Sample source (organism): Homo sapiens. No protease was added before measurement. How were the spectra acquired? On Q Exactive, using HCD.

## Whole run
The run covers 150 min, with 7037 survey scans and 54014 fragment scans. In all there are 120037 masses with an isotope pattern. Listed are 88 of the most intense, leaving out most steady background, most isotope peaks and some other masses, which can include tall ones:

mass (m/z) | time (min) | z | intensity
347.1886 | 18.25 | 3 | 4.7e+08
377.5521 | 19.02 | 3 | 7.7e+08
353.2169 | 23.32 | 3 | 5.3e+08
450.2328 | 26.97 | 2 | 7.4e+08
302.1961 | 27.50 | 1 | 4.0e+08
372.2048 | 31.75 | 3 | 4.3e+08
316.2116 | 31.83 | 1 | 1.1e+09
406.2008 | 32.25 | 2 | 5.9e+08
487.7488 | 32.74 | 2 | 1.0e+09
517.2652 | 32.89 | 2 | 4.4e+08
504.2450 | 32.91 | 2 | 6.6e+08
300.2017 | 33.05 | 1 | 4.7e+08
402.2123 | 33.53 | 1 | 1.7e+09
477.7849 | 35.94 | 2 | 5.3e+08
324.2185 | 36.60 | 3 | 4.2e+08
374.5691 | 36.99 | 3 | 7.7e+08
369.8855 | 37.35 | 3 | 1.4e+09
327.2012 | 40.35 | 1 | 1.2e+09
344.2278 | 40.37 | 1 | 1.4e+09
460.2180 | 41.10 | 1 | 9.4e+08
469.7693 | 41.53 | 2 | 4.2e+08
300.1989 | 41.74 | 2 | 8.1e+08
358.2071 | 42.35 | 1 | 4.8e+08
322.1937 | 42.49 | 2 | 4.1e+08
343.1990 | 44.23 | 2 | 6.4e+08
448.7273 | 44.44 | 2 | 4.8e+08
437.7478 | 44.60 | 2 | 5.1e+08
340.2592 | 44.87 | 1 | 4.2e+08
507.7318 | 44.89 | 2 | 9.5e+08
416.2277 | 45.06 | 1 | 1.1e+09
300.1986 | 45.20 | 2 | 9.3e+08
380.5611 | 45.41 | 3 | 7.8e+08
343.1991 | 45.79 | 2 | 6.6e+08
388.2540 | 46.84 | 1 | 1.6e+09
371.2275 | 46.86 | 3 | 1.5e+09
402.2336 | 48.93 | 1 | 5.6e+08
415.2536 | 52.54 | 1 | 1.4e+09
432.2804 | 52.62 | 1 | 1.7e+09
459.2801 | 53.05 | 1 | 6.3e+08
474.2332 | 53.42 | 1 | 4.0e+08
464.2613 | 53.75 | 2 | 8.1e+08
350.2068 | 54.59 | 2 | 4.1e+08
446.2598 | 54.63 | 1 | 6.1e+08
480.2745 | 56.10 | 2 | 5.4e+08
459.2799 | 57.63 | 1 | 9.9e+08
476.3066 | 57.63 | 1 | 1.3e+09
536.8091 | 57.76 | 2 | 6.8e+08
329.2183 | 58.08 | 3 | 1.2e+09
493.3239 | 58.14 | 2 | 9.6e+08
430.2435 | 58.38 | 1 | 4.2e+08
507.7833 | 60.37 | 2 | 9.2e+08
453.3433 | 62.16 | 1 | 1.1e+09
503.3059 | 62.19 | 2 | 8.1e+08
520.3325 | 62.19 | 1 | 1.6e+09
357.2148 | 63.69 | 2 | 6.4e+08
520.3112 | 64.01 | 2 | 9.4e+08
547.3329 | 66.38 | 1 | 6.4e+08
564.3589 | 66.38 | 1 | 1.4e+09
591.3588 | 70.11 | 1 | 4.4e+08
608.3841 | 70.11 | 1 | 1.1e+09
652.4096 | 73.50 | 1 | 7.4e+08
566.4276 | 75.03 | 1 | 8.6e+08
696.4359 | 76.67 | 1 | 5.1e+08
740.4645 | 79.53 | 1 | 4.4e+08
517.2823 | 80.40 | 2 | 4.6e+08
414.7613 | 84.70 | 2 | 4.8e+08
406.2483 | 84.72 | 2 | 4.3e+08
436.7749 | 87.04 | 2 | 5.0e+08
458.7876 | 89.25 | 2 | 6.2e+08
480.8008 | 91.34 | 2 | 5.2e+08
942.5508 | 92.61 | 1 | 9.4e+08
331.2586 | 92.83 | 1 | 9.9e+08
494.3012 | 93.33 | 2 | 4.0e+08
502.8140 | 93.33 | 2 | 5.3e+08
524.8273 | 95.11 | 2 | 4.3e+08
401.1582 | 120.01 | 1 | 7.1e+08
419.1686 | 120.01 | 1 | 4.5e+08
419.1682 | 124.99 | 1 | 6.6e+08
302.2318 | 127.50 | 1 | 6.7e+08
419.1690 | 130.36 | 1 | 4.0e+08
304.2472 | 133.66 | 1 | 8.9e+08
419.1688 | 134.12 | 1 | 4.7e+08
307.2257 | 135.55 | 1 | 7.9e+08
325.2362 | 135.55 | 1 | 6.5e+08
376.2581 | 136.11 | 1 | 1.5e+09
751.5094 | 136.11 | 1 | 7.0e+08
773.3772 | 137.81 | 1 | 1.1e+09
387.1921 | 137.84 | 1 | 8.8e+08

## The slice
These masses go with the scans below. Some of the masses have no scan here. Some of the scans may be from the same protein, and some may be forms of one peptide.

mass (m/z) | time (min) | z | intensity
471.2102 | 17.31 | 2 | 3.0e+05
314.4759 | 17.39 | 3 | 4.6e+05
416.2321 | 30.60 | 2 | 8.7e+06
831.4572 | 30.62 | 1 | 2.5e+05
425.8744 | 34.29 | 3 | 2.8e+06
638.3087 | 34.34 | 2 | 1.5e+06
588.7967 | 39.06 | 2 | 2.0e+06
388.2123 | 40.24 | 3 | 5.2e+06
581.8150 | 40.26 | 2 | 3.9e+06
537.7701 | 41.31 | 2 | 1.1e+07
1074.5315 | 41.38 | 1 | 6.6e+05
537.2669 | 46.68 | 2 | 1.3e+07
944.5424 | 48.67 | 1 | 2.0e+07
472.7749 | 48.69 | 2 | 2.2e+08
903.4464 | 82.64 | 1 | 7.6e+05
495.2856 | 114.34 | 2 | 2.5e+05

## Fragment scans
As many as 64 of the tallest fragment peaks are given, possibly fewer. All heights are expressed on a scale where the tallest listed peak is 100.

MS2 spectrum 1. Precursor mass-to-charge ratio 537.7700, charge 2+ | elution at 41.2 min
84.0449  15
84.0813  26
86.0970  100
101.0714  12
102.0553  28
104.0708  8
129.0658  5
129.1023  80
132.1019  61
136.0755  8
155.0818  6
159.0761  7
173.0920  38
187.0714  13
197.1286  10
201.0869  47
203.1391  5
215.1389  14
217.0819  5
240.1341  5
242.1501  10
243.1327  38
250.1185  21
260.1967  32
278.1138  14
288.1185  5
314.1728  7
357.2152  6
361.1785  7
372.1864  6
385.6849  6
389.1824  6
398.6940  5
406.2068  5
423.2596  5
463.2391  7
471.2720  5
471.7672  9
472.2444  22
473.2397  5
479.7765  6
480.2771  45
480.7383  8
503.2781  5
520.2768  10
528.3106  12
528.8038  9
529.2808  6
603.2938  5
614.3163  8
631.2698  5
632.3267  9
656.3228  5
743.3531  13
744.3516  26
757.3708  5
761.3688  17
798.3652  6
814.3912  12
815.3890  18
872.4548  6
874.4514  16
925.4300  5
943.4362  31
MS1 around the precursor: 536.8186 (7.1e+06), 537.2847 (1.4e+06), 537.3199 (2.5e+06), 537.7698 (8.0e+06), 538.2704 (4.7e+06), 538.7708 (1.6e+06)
Best match: AELEENKEL
Confidence: 0.99
Close rivals: none found
Matched peaks:
84.0449  15 = imm(E-H2O)
84.0813  26 = imm(K-NH3)
86.0970  100 = imm(L/I)
101.0714  12 = ?
102.0553  28 = imm(E)
104.0708  8 = ?
129.0658  5 = ?
129.1023  80 = ?
132.1019  61 = y1
136.0755  8 = ?
155.0818  6 = ?
159.0761  7 = ?
173.0920  38 = a2
187.0714  13 = ?
197.1286  10 = ?
201.0869  47 = b2
203.1391  5 = ?
215.1389  14 = ?
217.0819  5 = ?
240.1341  5 = ?
242.1501  10 = ?
243.1327  38 = y2-H2O
250.1185  21 = ?
260.1967  32 = ?
278.1138  14 = ?
288.1185  5 = ?
314.1728  7 = b3
357.2152  6 = ?
361.1785  7 = ?
372.1864  6 = y6-H2O^2
385.6849  6 = ?
389.1824  6 = ?
398.6940  5 = b7-H2O^2
406.2068  5 = ?
423.2596  5 = ?
463.2391  7 = ?
471.2720  5 = ?
471.7672  9 = ?
472.2444  22 = ?
473.2397  5 = ?
479.7765  6 = ?
480.2771  45 = ?
480.7383  8 = ?
503.2781  5 = y4
520.2768  10 = ?
528.3106  12 = ?
528.8038  9 = ?
529.2808  6 = ?
603.2938  5 = ?
614.3163  8 = y5-H2O
631.2698  5 = ?
632.3267  9 = y5
656.3228  5 = ?
743.3531  13 = y6-H2O
744.3516  26 = ?
757.3708  5 = ?
761.3688  17 = y6
798.3652  6 = ?
814.3912  12 = b7
815.3890  18 = ?
872.4548  6 = ?
874.4514  16 = y7
925.4300  5 = b8-H2O
943.4362  31 = b8
Probably mixed in: KEVDPSTGEL, 2+, precursor 537.77. Ions: b3 357.22, y6 603.29, b6 656.32, b7 757.37

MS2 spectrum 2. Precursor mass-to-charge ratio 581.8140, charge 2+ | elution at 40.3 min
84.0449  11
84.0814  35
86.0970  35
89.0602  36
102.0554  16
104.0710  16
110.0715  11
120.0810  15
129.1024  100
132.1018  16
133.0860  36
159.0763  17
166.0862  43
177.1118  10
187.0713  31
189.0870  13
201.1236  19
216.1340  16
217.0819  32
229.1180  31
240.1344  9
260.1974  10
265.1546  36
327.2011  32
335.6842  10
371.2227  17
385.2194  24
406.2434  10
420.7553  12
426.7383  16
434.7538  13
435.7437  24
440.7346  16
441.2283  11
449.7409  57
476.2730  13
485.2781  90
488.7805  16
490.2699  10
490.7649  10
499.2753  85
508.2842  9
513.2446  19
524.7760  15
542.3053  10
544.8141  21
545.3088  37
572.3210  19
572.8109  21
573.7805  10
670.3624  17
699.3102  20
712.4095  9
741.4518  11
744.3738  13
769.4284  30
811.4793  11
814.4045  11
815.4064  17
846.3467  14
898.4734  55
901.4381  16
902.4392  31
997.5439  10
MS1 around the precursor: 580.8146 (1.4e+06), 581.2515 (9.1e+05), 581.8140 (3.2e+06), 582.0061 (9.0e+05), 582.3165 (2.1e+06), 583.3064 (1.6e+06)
Best match: GEARKQVEVF
Confidence: 0.99
Close rivals: none found
Matched peaks:
84.0449  11 = imm(E-H2O)
84.0814  35 = imm(K-NH3)
86.0970  35 = ?
89.0602  36 = ?
102.0554  16 = imm(E)
104.0710  16 = ?
110.0715  11 = ?
120.0810  15 = imm(F)
129.1024  100 = ?
132.1018  16 = ?
133.0860  36 = ?
159.0763  17 = a2
166.0862  43 = y1
177.1118  10 = ?
187.0713  31 = b2
189.0870  13 = ?
201.1236  19 = ?
216.1340  16 = ?
217.0819  32 = ?
229.1180  31 = ?
240.1344  9 = ?
260.1974  10 = ?
265.1546  36 = y2
327.2011  32 = ?
335.6842  10 = b6^2
371.2227  17 = ?
385.2194  24 = b7^2
406.2434  10 = ?
420.7553  12 = ?
426.7383  16 = ?
434.7538  13 = ?
435.7437  24 = ?
440.7346  16 = b8-H2O^2
441.2283  11 = b8-NH3^2
449.7409  57 = b8^2
476.2730  13 = ?
485.2781  90 = ?
488.7805  16 = y8^2
490.2699  10 = b9-H2O^2
490.7649  10 = b9-NH3^2
499.2753  85 = b9^2
508.2842  9 = ?
513.2446  19 = ?
524.7760  15 = ?
542.3053  10 = b5
544.8141  21 = ?
545.3088  37 = ?
572.3210  19 = ?
572.8109  21 = precursor-H2O^2
573.7805  10 = ?
670.3624  17 = b6
699.3102  20 = ?
712.4095  9 = ?
741.4518  11 = ?
744.3738  13 = ?
769.4284  30 = b7
811.4793  11 = ?
814.4045  11 = ?
815.4064  17 = ?
846.3467  14 = ?
898.4734  55 = b8
901.4381  16 = ?
902.4392  31 = ?
997.5439  10 = b9

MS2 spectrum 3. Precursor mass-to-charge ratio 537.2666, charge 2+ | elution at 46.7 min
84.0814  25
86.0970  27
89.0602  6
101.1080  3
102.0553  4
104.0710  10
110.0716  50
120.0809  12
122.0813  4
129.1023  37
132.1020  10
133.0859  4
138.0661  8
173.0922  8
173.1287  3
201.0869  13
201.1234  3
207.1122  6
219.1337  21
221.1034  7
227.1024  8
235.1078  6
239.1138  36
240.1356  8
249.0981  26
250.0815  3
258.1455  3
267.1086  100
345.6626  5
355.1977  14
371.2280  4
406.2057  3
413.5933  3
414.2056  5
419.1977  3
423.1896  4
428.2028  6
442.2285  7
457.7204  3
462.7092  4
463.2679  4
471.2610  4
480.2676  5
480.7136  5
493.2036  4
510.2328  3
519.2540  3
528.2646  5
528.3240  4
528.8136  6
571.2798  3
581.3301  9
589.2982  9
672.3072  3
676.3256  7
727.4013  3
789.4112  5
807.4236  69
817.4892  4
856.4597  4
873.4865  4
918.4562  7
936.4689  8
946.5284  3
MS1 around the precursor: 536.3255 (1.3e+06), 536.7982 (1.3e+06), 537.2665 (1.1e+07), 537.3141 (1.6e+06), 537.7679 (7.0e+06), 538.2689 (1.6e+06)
Best match: HEPEKSFSL
Confidence: 0.99
Close rivals: none found
Matched peaks:
84.0814  25 = imm(K-NH3)
86.0970  27 = imm(L/I)
89.0602  6 = ?
101.1080  3 = imm(K)
102.0553  4 = imm(E)
104.0710  10 = ?
110.0716  50 = imm(H)
120.0809  12 = imm(F)
122.0813  4 = ?
129.1023  37 = ?
132.1020  10 = y1
133.0859  4 = ?
138.0661  8 = ?
173.0922  8 = ?
173.1287  3 = ?
201.0869  13 = ?
201.1234  3 = y2-H2O
207.1122  6 = internal-SF-CO
219.1337  21 = y2
221.1034  7 = ?
227.1024  8 = internal-EP
235.1078  6 = internal-SF
239.1138  36 = a2
240.1356  8 = internal-EK-H2O
249.0981  26 = b2-H2O
250.0815  3 = ?
258.1455  3 = internal-EK
267.1086  100 = b2
345.6626  5 = b6-H2O^2
355.1977  14 = internal-PEK
371.2280  4 = ?
406.2057  3 = ?
413.5933  3 = ?
414.2056  5 = ?
419.1977  3 = b7-H2O^2
423.1896  4 = ?
428.2028  6 = b7^2
442.2285  7 = internal-PEKS
457.7204  3 = ?
462.7092  4 = b8-H2O^2
463.2679  4 = ?
471.2610  4 = ?
480.2676  5 = ?
480.7136  5 = ?
493.2036  4 = b4
510.2328  3 = ?
519.2540  3 = ?
528.2646  5 = precursor-H2O^2
528.3240  4 = ?
528.8136  6 = ?
571.2798  3 = ?
581.3301  9 = y5
589.2982  9 = internal-PEKSF
672.3072  3 = ?
676.3256  7 = internal-PEKSFS
727.4013  3 = ?
789.4112  5 = y7-H2O
807.4236  69 = y7
817.4892  4 = ?
856.4597  4 = ?
873.4865  4 = ?
918.4562  7 = y8-H2O
936.4689  8 = y8
946.5284  3 = ?

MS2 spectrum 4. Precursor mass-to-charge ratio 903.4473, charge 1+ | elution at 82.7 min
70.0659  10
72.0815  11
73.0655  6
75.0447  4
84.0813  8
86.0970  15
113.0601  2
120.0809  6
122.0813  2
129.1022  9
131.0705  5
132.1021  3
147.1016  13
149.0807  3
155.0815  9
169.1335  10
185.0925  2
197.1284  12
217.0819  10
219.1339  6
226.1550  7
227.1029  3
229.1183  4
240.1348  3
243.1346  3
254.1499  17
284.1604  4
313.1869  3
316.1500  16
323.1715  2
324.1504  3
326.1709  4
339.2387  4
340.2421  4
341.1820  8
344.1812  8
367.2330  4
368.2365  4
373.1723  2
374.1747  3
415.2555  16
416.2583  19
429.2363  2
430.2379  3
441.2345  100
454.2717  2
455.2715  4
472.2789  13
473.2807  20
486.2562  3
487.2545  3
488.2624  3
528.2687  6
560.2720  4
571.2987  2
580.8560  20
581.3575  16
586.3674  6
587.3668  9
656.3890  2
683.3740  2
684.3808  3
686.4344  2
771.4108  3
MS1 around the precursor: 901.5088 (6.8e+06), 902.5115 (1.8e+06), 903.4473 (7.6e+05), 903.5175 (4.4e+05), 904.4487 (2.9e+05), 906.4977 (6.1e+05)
Best match: LDFSPPEV
Confidence: 0.85
Close rivals: none found
Matched peaks:
70.0659  10 = imm(P)
72.0815  11 = imm(V)
73.0655  6 = ?
75.0447  4 = ?
84.0813  8 = ?
86.0970  15 = imm(L/I)
113.0601  2 = ?
120.0809  6 = imm(F)
122.0813  2 = ?
129.1022  9 = ?
131.0705  5 = ?
132.1021  3 = ?
147.1016  13 = ?
149.0807  3 = ?
155.0815  9 = ?
169.1335  10 = ?
185.0925  2 = ?
197.1284  12 = ?
217.0819  10 = ?
219.1339  6 = ?
226.1550  7 = ?
227.1029  3 = ?
229.1183  4 = b2
240.1348  3 = ?
243.1346  3 = ?
254.1499  17 = ?
284.1604  4 = ?
313.1869  3 = ?
316.1500  16 = ?
323.1715  2 = ?
324.1504  3 = ?
326.1709  4 = y3-H2O
339.2387  4 = ?
340.2421  4 = ?
341.1820  8 = ?
344.1812  8 = y3
367.2330  4 = ?
368.2365  4 = ?
373.1723  2 = ?
374.1747  3 = ?
415.2555  16 = ?
416.2583  19 = ?
429.2363  2 = ?
430.2379  3 = ?
441.2345  100 = y4
454.2717  2 = ?
455.2715  4 = ?
472.2789  13 = ?
473.2807  20 = ?
486.2562  3 = ?
487.2545  3 = ?
488.2624  3 = ?
528.2687  6 = y5
560.2720  4 = b5
571.2987  2 = ?
580.8560  20 = ?
581.3575  16 = ?
586.3674  6 = ?
587.3668  9 = ?
656.3890  2 = ?
683.3740  2 = ?
684.3808  3 = ?
686.4344  2 = ?
771.4108  3 = ?

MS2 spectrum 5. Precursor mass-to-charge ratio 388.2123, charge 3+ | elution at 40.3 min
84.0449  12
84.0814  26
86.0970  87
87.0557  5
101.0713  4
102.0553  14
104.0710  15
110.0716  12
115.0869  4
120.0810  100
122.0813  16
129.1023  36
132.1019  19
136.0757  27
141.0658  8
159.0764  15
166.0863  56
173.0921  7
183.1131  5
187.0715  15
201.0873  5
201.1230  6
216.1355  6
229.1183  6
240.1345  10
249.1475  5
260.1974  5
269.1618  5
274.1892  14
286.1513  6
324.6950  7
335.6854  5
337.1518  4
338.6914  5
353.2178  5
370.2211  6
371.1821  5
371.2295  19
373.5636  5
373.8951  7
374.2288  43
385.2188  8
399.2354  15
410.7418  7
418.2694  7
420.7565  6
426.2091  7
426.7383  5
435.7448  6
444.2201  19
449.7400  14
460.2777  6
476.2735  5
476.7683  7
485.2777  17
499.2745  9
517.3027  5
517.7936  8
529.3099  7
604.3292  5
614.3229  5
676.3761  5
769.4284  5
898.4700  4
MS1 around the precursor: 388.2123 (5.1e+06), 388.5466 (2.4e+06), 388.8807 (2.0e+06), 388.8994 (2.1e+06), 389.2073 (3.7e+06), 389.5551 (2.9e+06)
The same neutral mass as scan 2, in a different charge state and at about the same time. Recurring here: scan 2's b2, b6^2, b7, b7^2, b8, b8^2, b9^2 and y1.
Best match: GEARKQVEVF
Confidence: 0.99
Close rivals: none found
Matched peaks:
84.0449  12 = imm(E-H2O)
84.0814  26 = imm(K-NH3)
86.0970  87 = ?
87.0557  5 = ?
101.0713  4 = imm(Q)
102.0553  14 = imm(E)
104.0710  15 = ?
110.0716  12 = ?
115.0869  4 = ?
120.0810  100 = imm(F)
122.0813  16 = ?
129.1023  36 = ?
132.1019  19 = ?
136.0757  27 = ?
141.0658  8 = ?
159.0764  15 = a2
166.0863  56 = y1
173.0921  7 = ?
183.1131  5 = ?
187.0715  15 = b2
201.0873  5 = ?
201.1230  6 = ?
216.1355  6 = ?
229.1183  6 = ?
240.1345  10 = ?
249.1475  5 = ?
260.1974  5 = ?
269.1618  5 = ?
274.1892  14 = ?
286.1513  6 = ?
324.6950  7 = ?
335.6854  5 = b6^2
337.1518  4 = ?
338.6914  5 = ?
353.2178  5 = ?
370.2211  6 = ?
371.1821  5 = ?
371.2295  19 = ?
373.5636  5 = ?
373.8951  7 = ?
374.2288  43 = ?
385.2188  8 = b7^2
399.2354  15 = ?
410.7418  7 = ?
418.2694  7 = ?
420.7565  6 = ?
426.2091  7 = ?
426.7383  5 = ?
435.7448  6 = ?
444.2201  19 = ?
449.7400  14 = b8^2
460.2777  6 = ?
476.2735  5 = ?
476.7683  7 = ?
485.2777  17 = ?
499.2745  9 = b9^2
517.3027  5 = ?
517.7936  8 = ?
529.3099  7 = ?
604.3292  5 = ?
614.3229  5 = ?
676.3761  5 = ?
769.4284  5 = b7
898.4700  4 = b8

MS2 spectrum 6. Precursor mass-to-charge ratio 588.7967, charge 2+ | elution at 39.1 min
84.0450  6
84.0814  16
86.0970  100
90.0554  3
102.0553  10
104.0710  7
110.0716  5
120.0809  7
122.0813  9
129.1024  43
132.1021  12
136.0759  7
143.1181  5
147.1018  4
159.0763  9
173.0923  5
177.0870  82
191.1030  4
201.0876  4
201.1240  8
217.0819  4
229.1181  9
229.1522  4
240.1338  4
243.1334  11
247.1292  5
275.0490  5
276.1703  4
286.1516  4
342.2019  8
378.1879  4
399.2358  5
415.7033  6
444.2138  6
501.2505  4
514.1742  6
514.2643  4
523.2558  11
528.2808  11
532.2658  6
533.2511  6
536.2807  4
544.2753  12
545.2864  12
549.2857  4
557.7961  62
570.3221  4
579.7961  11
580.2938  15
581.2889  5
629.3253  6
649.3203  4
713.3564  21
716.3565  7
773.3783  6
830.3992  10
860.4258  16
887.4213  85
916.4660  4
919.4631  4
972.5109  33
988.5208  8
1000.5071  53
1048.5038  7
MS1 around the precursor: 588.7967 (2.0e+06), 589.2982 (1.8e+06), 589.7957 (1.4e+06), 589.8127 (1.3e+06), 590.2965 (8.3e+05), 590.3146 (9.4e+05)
Best match: RELETSGGGISA
Confidence: 0.99
Close rivals: none found
Matched peaks:
84.0450  6 = imm(E-H2O)
84.0814  16 = ?
86.0970  100 = imm(L/I)
90.0554  3 = y1
102.0553  10 = imm(E)
104.0710  7 = ?
110.0716  5 = ?
120.0809  7 = ?
122.0813  9 = ?
129.1024  43 = ?
132.1021  12 = ?
136.0759  7 = ?
143.1181  5 = ?
147.1018  4 = ?
159.0763  9 = y2-H2O
173.0923  5 = ?
177.0870  82 = y2
191.1030  4 = ?
201.0876  4 = ?
201.1240  8 = internal-IS
217.0819  4 = ?
229.1181  9 = ?
229.1522  4 = ?
240.1338  4 = ?
243.1334  11 = internal-EL
247.1292  5 = ?
275.0490  5 = ?
276.1703  4 = ?
286.1516  4 = b2
342.2019  8 = ?
378.1879  4 = b7-H2O^2
399.2358  5 = b3
415.7033  6 = b8^2
444.2138  6 = b9^2
501.2505  4 = ?
514.1742  6 = ?
514.2643  4 = ?
523.2558  11 = ?
528.2808  11 = b4
532.2658  6 = ?
533.2511  6 = ?
536.2807  4 = ?
544.2753  12 = b11^2
545.2864  12 = ?
549.2857  4 = ?
557.7961  62 = ?
570.3221  4 = ?
579.7961  11 = precursor-H2O^2
580.2938  15 = precursor-H2O^2 13C
581.2889  5 = ?
629.3253  6 = b5
649.3203  4 = y8
713.3564  21 = ?
716.3565  7 = b6
773.3783  6 = b7
830.3992  10 = b8
860.4258  16 = ?
887.4213  85 = b9
916.4660  4 = ?
919.4631  4 = ?
972.5109  33 = a10
988.5208  8 = ?
1000.5071  53 = b10
1048.5038  7 = ?

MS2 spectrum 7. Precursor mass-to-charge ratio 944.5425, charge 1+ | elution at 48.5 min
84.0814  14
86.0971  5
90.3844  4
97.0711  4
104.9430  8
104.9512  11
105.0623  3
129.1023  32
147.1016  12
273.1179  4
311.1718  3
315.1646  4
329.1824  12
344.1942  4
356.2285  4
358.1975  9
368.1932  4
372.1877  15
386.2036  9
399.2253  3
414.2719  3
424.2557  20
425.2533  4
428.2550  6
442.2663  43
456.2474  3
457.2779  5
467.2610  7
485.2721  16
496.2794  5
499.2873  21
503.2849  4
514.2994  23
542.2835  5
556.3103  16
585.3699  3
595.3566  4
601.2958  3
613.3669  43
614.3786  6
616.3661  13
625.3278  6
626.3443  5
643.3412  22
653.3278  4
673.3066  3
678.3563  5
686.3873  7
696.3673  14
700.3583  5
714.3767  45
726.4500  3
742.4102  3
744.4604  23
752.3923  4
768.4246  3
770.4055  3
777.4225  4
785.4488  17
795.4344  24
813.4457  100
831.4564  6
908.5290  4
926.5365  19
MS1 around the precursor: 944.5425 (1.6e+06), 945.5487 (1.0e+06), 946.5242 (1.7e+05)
Best match: AEKLGGSAVI
Confidence: 0.99
Close rivals: none found
Matched peaks:
84.0814  14 = imm(K-NH3)
86.0971  5 = imm(L/I)
90.3844  4 = ?
97.0711  4 = ?
104.9430  8 = ?
104.9512  11 = ?
105.0623  3 = ?
129.1023  32 = ?
147.1016  12 = ?
273.1179  4 = internal-GGSA
311.1718  3 = ?
315.1646  4 = internal-LGGS
329.1824  12 = b3
344.1942  4 = ?
356.2285  4 = internal-KLGG
358.1975  9 = ?
368.1932  4 = ?
372.1877  15 = ?
386.2036  9 = ?
399.2253  3 = ?
414.2719  3 = a4
424.2557  20 = ?
425.2533  4 = ?
428.2550  6 = y5-H2O
442.2663  43 = b4
456.2474  3 = ?
457.2779  5 = ?
467.2610  7 = ?
485.2721  16 = y6-H2O
496.2794  5 = ?
499.2873  21 = b5
503.2849  4 = y6
514.2994  23 = ?
542.2835  5 = ?
556.3103  16 = b6
585.3699  3 = ?
595.3566  4 = ?
601.2958  3 = ?
613.3669  43 = ?
614.3786  6 = ?
616.3661  13 = y7
625.3278  6 = b7-H2O
626.3443  5 = ?
643.3412  22 = b7
653.3278  4 = ?
673.3066  3 = ?
678.3563  5 = ?
686.3873  7 = a8
696.3673  14 = b8-H2O
700.3583  5 = ?
714.3767  45 = b8
726.4500  3 = y8-H2O
742.4102  3 = ?
744.4604  23 = y8
752.3923  4 = ?
768.4246  3 = ?
770.4055  3 = ?
777.4225  4 = ?
785.4488  17 = a9
795.4344  24 = b9-H2O
813.4457  100 = b9
831.4564  6 = ?
908.5290  4 = ?
926.5365  19 = precursor-H2O

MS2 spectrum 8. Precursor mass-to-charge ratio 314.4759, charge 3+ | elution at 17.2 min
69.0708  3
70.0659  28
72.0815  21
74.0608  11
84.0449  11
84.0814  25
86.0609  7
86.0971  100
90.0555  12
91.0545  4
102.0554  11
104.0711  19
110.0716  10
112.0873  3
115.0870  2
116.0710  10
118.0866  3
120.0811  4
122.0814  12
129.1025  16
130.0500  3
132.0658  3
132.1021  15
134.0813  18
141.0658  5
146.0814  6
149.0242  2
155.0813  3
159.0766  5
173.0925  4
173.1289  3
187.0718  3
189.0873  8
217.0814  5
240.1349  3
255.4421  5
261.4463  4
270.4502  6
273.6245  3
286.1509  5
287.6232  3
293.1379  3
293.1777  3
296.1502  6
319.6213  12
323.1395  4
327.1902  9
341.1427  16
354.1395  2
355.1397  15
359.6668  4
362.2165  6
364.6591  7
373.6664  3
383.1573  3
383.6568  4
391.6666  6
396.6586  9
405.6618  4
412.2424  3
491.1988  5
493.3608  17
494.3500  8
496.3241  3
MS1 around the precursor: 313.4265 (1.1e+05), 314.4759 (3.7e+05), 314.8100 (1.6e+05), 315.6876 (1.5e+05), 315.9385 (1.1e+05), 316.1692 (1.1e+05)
Best match: SEHHM[+15.9949]ATL
Confidence: 0.99
Close rivals: none found
Matched peaks:
69.0708  3 = ?
70.0659  28 = ?
72.0815  21 = ?
74.0608  11 = imm(T)
84.0449  11 = imm(E-H2O)
84.0814  25 = ?
86.0609  7 = ?
86.0971  100 = imm(L/I)
90.0555  12 = ?
91.0545  4 = ?
102.0554  11 = imm(E)
104.0711  19 = ?
110.0716  10 = imm(H)
112.0873  3 = ?
115.0870  2 = ?
116.0710  10 = ?
118.0866  3 = ?
120.0811  4 = ?
122.0814  12 = ?
129.1025  16 = ?
130.0500  3 = ?
132.0658  3 = ?
132.1021  15 = y1
134.0813  18 = ?
141.0658  5 = ?
146.0814  6 = ?
149.0242  2 = ?
155.0813  3 = ?
159.0766  5 = ?
173.0925  4 = ?
173.1289  3 = ?
187.0718  3 = ?
189.0873  8 = a2
217.0814  5 = b2
240.1349  3 = ?
255.4421  5 = ?
261.4463  4 = ?
270.4502  6 = ?
273.6245  3 = ?
286.1509  5 = ?
287.6232  3 = ?
293.1379  3 = ?
293.1777  3 = ?
296.1502  6 = ?
319.6213  12 = b5^2
323.1395  4 = ?
327.1902  9 = ?
341.1427  16 = ?
354.1395  2 = b3
355.1397  15 = b6^2
359.6668  4 = ?
362.2165  6 = ?
364.6591  7 = ?
373.6664  3 = ?
383.1573  3 = ?
383.6568  4 = ?
391.6666  6 = ?
396.6586  9 = b7-H2O^2
405.6618  4 = b7^2
412.2424  3 = ?
491.1988  5 = b4
493.3608  17 = ?
494.3500  8 = ?
496.3241  3 = ?

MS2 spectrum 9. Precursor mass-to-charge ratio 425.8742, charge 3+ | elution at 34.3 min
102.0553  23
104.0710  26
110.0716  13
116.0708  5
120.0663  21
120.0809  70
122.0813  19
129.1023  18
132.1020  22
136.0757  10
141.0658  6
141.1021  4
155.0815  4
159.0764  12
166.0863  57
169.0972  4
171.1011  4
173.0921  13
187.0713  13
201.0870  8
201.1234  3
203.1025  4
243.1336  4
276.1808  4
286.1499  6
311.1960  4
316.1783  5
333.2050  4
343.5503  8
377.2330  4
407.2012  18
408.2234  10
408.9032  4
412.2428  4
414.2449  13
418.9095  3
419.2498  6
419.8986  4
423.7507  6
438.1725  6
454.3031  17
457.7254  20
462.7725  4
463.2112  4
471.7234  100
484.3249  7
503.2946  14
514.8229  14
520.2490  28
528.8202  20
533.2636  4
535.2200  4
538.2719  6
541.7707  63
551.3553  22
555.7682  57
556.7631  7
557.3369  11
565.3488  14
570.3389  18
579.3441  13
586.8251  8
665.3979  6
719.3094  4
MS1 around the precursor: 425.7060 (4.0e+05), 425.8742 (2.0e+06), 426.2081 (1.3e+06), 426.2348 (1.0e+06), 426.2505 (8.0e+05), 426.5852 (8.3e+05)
Best match: RERGEGQEPAF
Confidence: 0.99
Close rivals: none found
Matched peaks:
102.0553  23 = imm(E)
104.0710  26 = ?
110.0716  13 = ?
116.0708  5 = ?
120.0663  21 = ?
120.0809  70 = imm(F)
122.0813  19 = ?
129.1023  18 = ?
132.1020  22 = ?
136.0757  10 = ?
141.0658  6 = ?
141.1021  4 = ?
155.0815  4 = ?
159.0764  12 = ?
166.0863  57 = y1
169.0972  4 = ?
171.1011  4 = ?
173.0921  13 = ?
187.0713  13 = ?
201.0870  8 = ?
201.1234  3 = ?
203.1025  4 = ?
243.1336  4 = ?
276.1808  4 = ?
286.1499  6 = b2
311.1960  4 = ?
316.1783  5 = ?
333.2050  4 = ?
343.5503  8 = ?
377.2330  4 = ?
407.2012  18 = b7^2
408.2234  10 = ?
408.9032  4 = ?
412.2428  4 = ?
414.2449  13 = ?
418.9095  3 = ?
419.2498  6 = ?
419.8986  4 = ?
423.7507  6 = ?
438.1725  6 = ?
454.3031  17 = ?
457.7254  20 = ?
462.7725  4 = ?
463.2112  4 = ?
471.7234  100 = b8^2
484.3249  7 = ?
503.2946  14 = ?
514.8229  14 = ?
520.2490  28 = b9^2
528.8202  20 = ?
533.2636  4 = ?
535.2200  4 = ?
538.2719  6 = ?
541.7707  63 = ?
551.3553  22 = ?
555.7682  57 = b10^2
556.7631  7 = ?
557.3369  11 = ?
565.3488  14 = ?
570.3389  18 = ?
579.3441  13 = ?
586.8251  8 = ?
665.3979  6 = ?
719.3094  4 = ?

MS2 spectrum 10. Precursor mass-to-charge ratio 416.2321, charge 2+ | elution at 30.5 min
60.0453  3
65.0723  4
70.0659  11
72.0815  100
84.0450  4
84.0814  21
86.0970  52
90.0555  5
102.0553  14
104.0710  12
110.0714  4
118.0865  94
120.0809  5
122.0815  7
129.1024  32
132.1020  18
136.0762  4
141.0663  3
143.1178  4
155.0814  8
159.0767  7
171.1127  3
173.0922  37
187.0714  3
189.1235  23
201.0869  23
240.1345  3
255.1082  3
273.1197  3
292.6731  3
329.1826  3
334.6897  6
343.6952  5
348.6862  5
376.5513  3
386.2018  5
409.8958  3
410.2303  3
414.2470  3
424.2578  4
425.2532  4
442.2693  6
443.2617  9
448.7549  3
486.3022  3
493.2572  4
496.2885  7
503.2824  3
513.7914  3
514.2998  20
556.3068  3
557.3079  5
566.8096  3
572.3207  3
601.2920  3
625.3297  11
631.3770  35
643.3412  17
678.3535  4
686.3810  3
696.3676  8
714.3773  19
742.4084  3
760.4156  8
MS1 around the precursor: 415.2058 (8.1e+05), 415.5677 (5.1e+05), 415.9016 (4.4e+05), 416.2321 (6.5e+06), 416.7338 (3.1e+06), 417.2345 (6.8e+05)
Against scan 7, this peptide measures about 113.09 Da lighter. Shared peaks include scan 7's b3, b4, b6, b7 and b8. Moved by the same mass: scan 7's y7 to 503.28 (y6 here), y8 to 631.38 (y7 here).
Best match: AEKLGGSAV
Confidence: 0.99
Close rivals: none found
Matched peaks:
60.0453  3 = imm(S)
65.0723  4 = ?
70.0659  11 = ?
72.0815  100 = imm(V)
84.0450  4 = imm(E-H2O)
84.0814  21 = imm(K-NH3)
86.0970  52 = imm(L/I)
90.0555  5 = ?
102.0553  14 = imm(E)
104.0710  12 = ?
110.0714  4 = ?
118.0865  94 = y1
120.0809  5 = ?
122.0815  7 = ?
129.1024  32 = ?
132.1020  18 = ?
136.0762  4 = ?
141.0663  3 = internal-SA-H2O
143.1178  4 = ?
155.0814  8 = ?
159.0767  7 = internal-SA
171.1127  3 = y2-H2O
173.0922  37 = a2
187.0714  3 = ?
189.1235  23 = y2
201.0869  23 = b2
240.1345  3 = ?
255.1082  3 = ?
273.1197  3 = internal-GGSA
292.6731  3 = ?
329.1826  3 = b3
334.6897  6 = ?
343.6952  5 = ?
348.6862  5 = b8-H2O^2
376.5513  3 = ?
386.2018  5 = ?
409.8958  3 = ?
410.2303  3 = ?
414.2470  3 = ?
424.2578  4 = b4-H2O
425.2532  4 = ?
442.2693  6 = b4
443.2617  9 = ?
448.7549  3 = ?
486.3022  3 = ?
493.2572  4 = ?
496.2885  7 = ?
503.2824  3 = y6
513.7914  3 = ?
514.2998  20 = ?
556.3068  3 = b6
557.3079  5 = ?
566.8096  3 = ?
572.3207  3 = ?
601.2920  3 = ?
625.3297  11 = b7-H2O
631.3770  35 = y7
643.3412  17 = b7
678.3535  4 = ?
686.3810  3 = a8
696.3676  8 = b8-H2O
714.3773  19 = b8
742.4084  3 = y8-H2O
760.4156  8 = y8

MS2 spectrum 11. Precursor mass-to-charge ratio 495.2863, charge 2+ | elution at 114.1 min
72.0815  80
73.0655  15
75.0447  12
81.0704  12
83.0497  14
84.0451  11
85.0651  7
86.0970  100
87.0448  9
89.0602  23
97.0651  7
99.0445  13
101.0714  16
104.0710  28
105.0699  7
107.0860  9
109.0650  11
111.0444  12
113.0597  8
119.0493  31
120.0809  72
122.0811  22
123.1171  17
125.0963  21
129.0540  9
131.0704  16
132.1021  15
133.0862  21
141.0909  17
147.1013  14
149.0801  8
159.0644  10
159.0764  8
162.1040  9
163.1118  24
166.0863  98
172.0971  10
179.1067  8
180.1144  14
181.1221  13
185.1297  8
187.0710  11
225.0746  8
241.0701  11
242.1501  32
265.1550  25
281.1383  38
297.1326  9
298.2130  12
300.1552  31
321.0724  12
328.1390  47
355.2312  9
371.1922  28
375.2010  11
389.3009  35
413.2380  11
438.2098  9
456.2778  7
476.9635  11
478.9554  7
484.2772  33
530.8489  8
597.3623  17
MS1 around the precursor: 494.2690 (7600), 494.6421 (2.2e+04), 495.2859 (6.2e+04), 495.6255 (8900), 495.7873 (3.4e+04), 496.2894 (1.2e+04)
Best match: ADLALLQVF
Confidence: 0.98
Close rivals: none found
Matched peaks:
72.0815  80 = imm(V)
73.0655  15 = ?
75.0447  12 = ?
81.0704  12 = ?
83.0497  14 = ?
84.0451  11 = imm(Q-NH3)
85.0651  7 = ?
86.0970  100 = imm(L/I)
87.0448  9 = ?
89.0602  23 = ?
97.0651  7 = ?
99.0445  13 = ?
101.0714  16 = imm(Q)
104.0710  28 = ?
105.0699  7 = ?
107.0860  9 = ?
109.0650  11 = ?
111.0444  12 = ?
113.0597  8 = ?
119.0493  31 = ?
120.0809  72 = imm(F)
122.0811  22 = ?
123.1171  17 = ?
125.0963  21 = ?
129.0540  9 = ?
131.0704  16 = ?
132.1021  15 = ?
133.0862  21 = ?
141.0909  17 = ?
147.1013  14 = ?
149.0801  8 = ?
159.0644  10 = ?
159.0764  8 = a2
162.1040  9 = ?
163.1118  24 = ?
166.0863  98 = y1
172.0971  10 = ?
179.1067  8 = ?
180.1144  14 = ?
181.1221  13 = ?
185.1297  8 = ?
187.0710  11 = b2
225.0746  8 = ?
241.0701  11 = ?
242.1501  32 = ?
265.1550  25 = y2
281.1383  38 = ?
297.1326  9 = ?
298.2130  12 = internal-LAL
300.1552  31 = b3
321.0724  12 = ?
328.1390  47 = ?
355.2312  9 = internal-LLQ
371.1922  28 = b4
375.2010  11 = y3-H2O
389.3009  35 = ?
413.2380  11 = internal-DLAL
438.2098  9 = ?
456.2778  7 = ?
476.9635  11 = ?
478.9554  7 = ?
484.2772  33 = b5
530.8489  8 = ?
597.3623  17 = b6

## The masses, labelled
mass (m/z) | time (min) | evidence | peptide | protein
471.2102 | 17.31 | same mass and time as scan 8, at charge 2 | SEHHM[+15.9949]ATL | UBR4
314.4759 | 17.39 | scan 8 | SEHHM[+15.9949]ATL | UBR4
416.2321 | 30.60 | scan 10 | AEKLGGSAV | CFL1
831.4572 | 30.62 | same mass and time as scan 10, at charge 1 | AEKLGGSAV | CFL1
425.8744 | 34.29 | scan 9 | RERGEGQEPAF | RNF20
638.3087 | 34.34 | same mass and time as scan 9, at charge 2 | RERGEGQEPAF | RNF20
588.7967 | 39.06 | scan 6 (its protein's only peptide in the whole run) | RELETSGGGISA | ZBTB9 (rests on one peptide)
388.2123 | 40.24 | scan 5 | GEARKQVEVF | PSME2
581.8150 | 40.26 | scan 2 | GEARKQVEVF | PSME2
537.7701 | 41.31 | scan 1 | AELEENKEL | RNF20
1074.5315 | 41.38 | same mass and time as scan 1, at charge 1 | AELEENKEL | RNF20
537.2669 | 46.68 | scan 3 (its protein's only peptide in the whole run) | HEPEKSFSL | ZNF655 (rests on one peptide)
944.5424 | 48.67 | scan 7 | AEKLGGSAVI | CFL1
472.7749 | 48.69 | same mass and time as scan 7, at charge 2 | AEKLGGSAVI | CFL1
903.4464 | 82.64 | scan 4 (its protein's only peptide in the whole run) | LDFSPPEV | MANBAL (rests on one peptide)
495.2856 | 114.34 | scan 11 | ADLALLQVF | NPRL3

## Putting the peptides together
- Scans 1 and 9: 2 peptides of E3 ubiquitin-protein ligase BRE1A (RNF20, Q5VTR2). These scans cover residues 146-156 and 330-338 of its 975 residues.
- Scans 7 and 10: 2 peptides of Cofilin-1 (CFL1, P23528). These scans cover residues 150-159 of its 166 residues.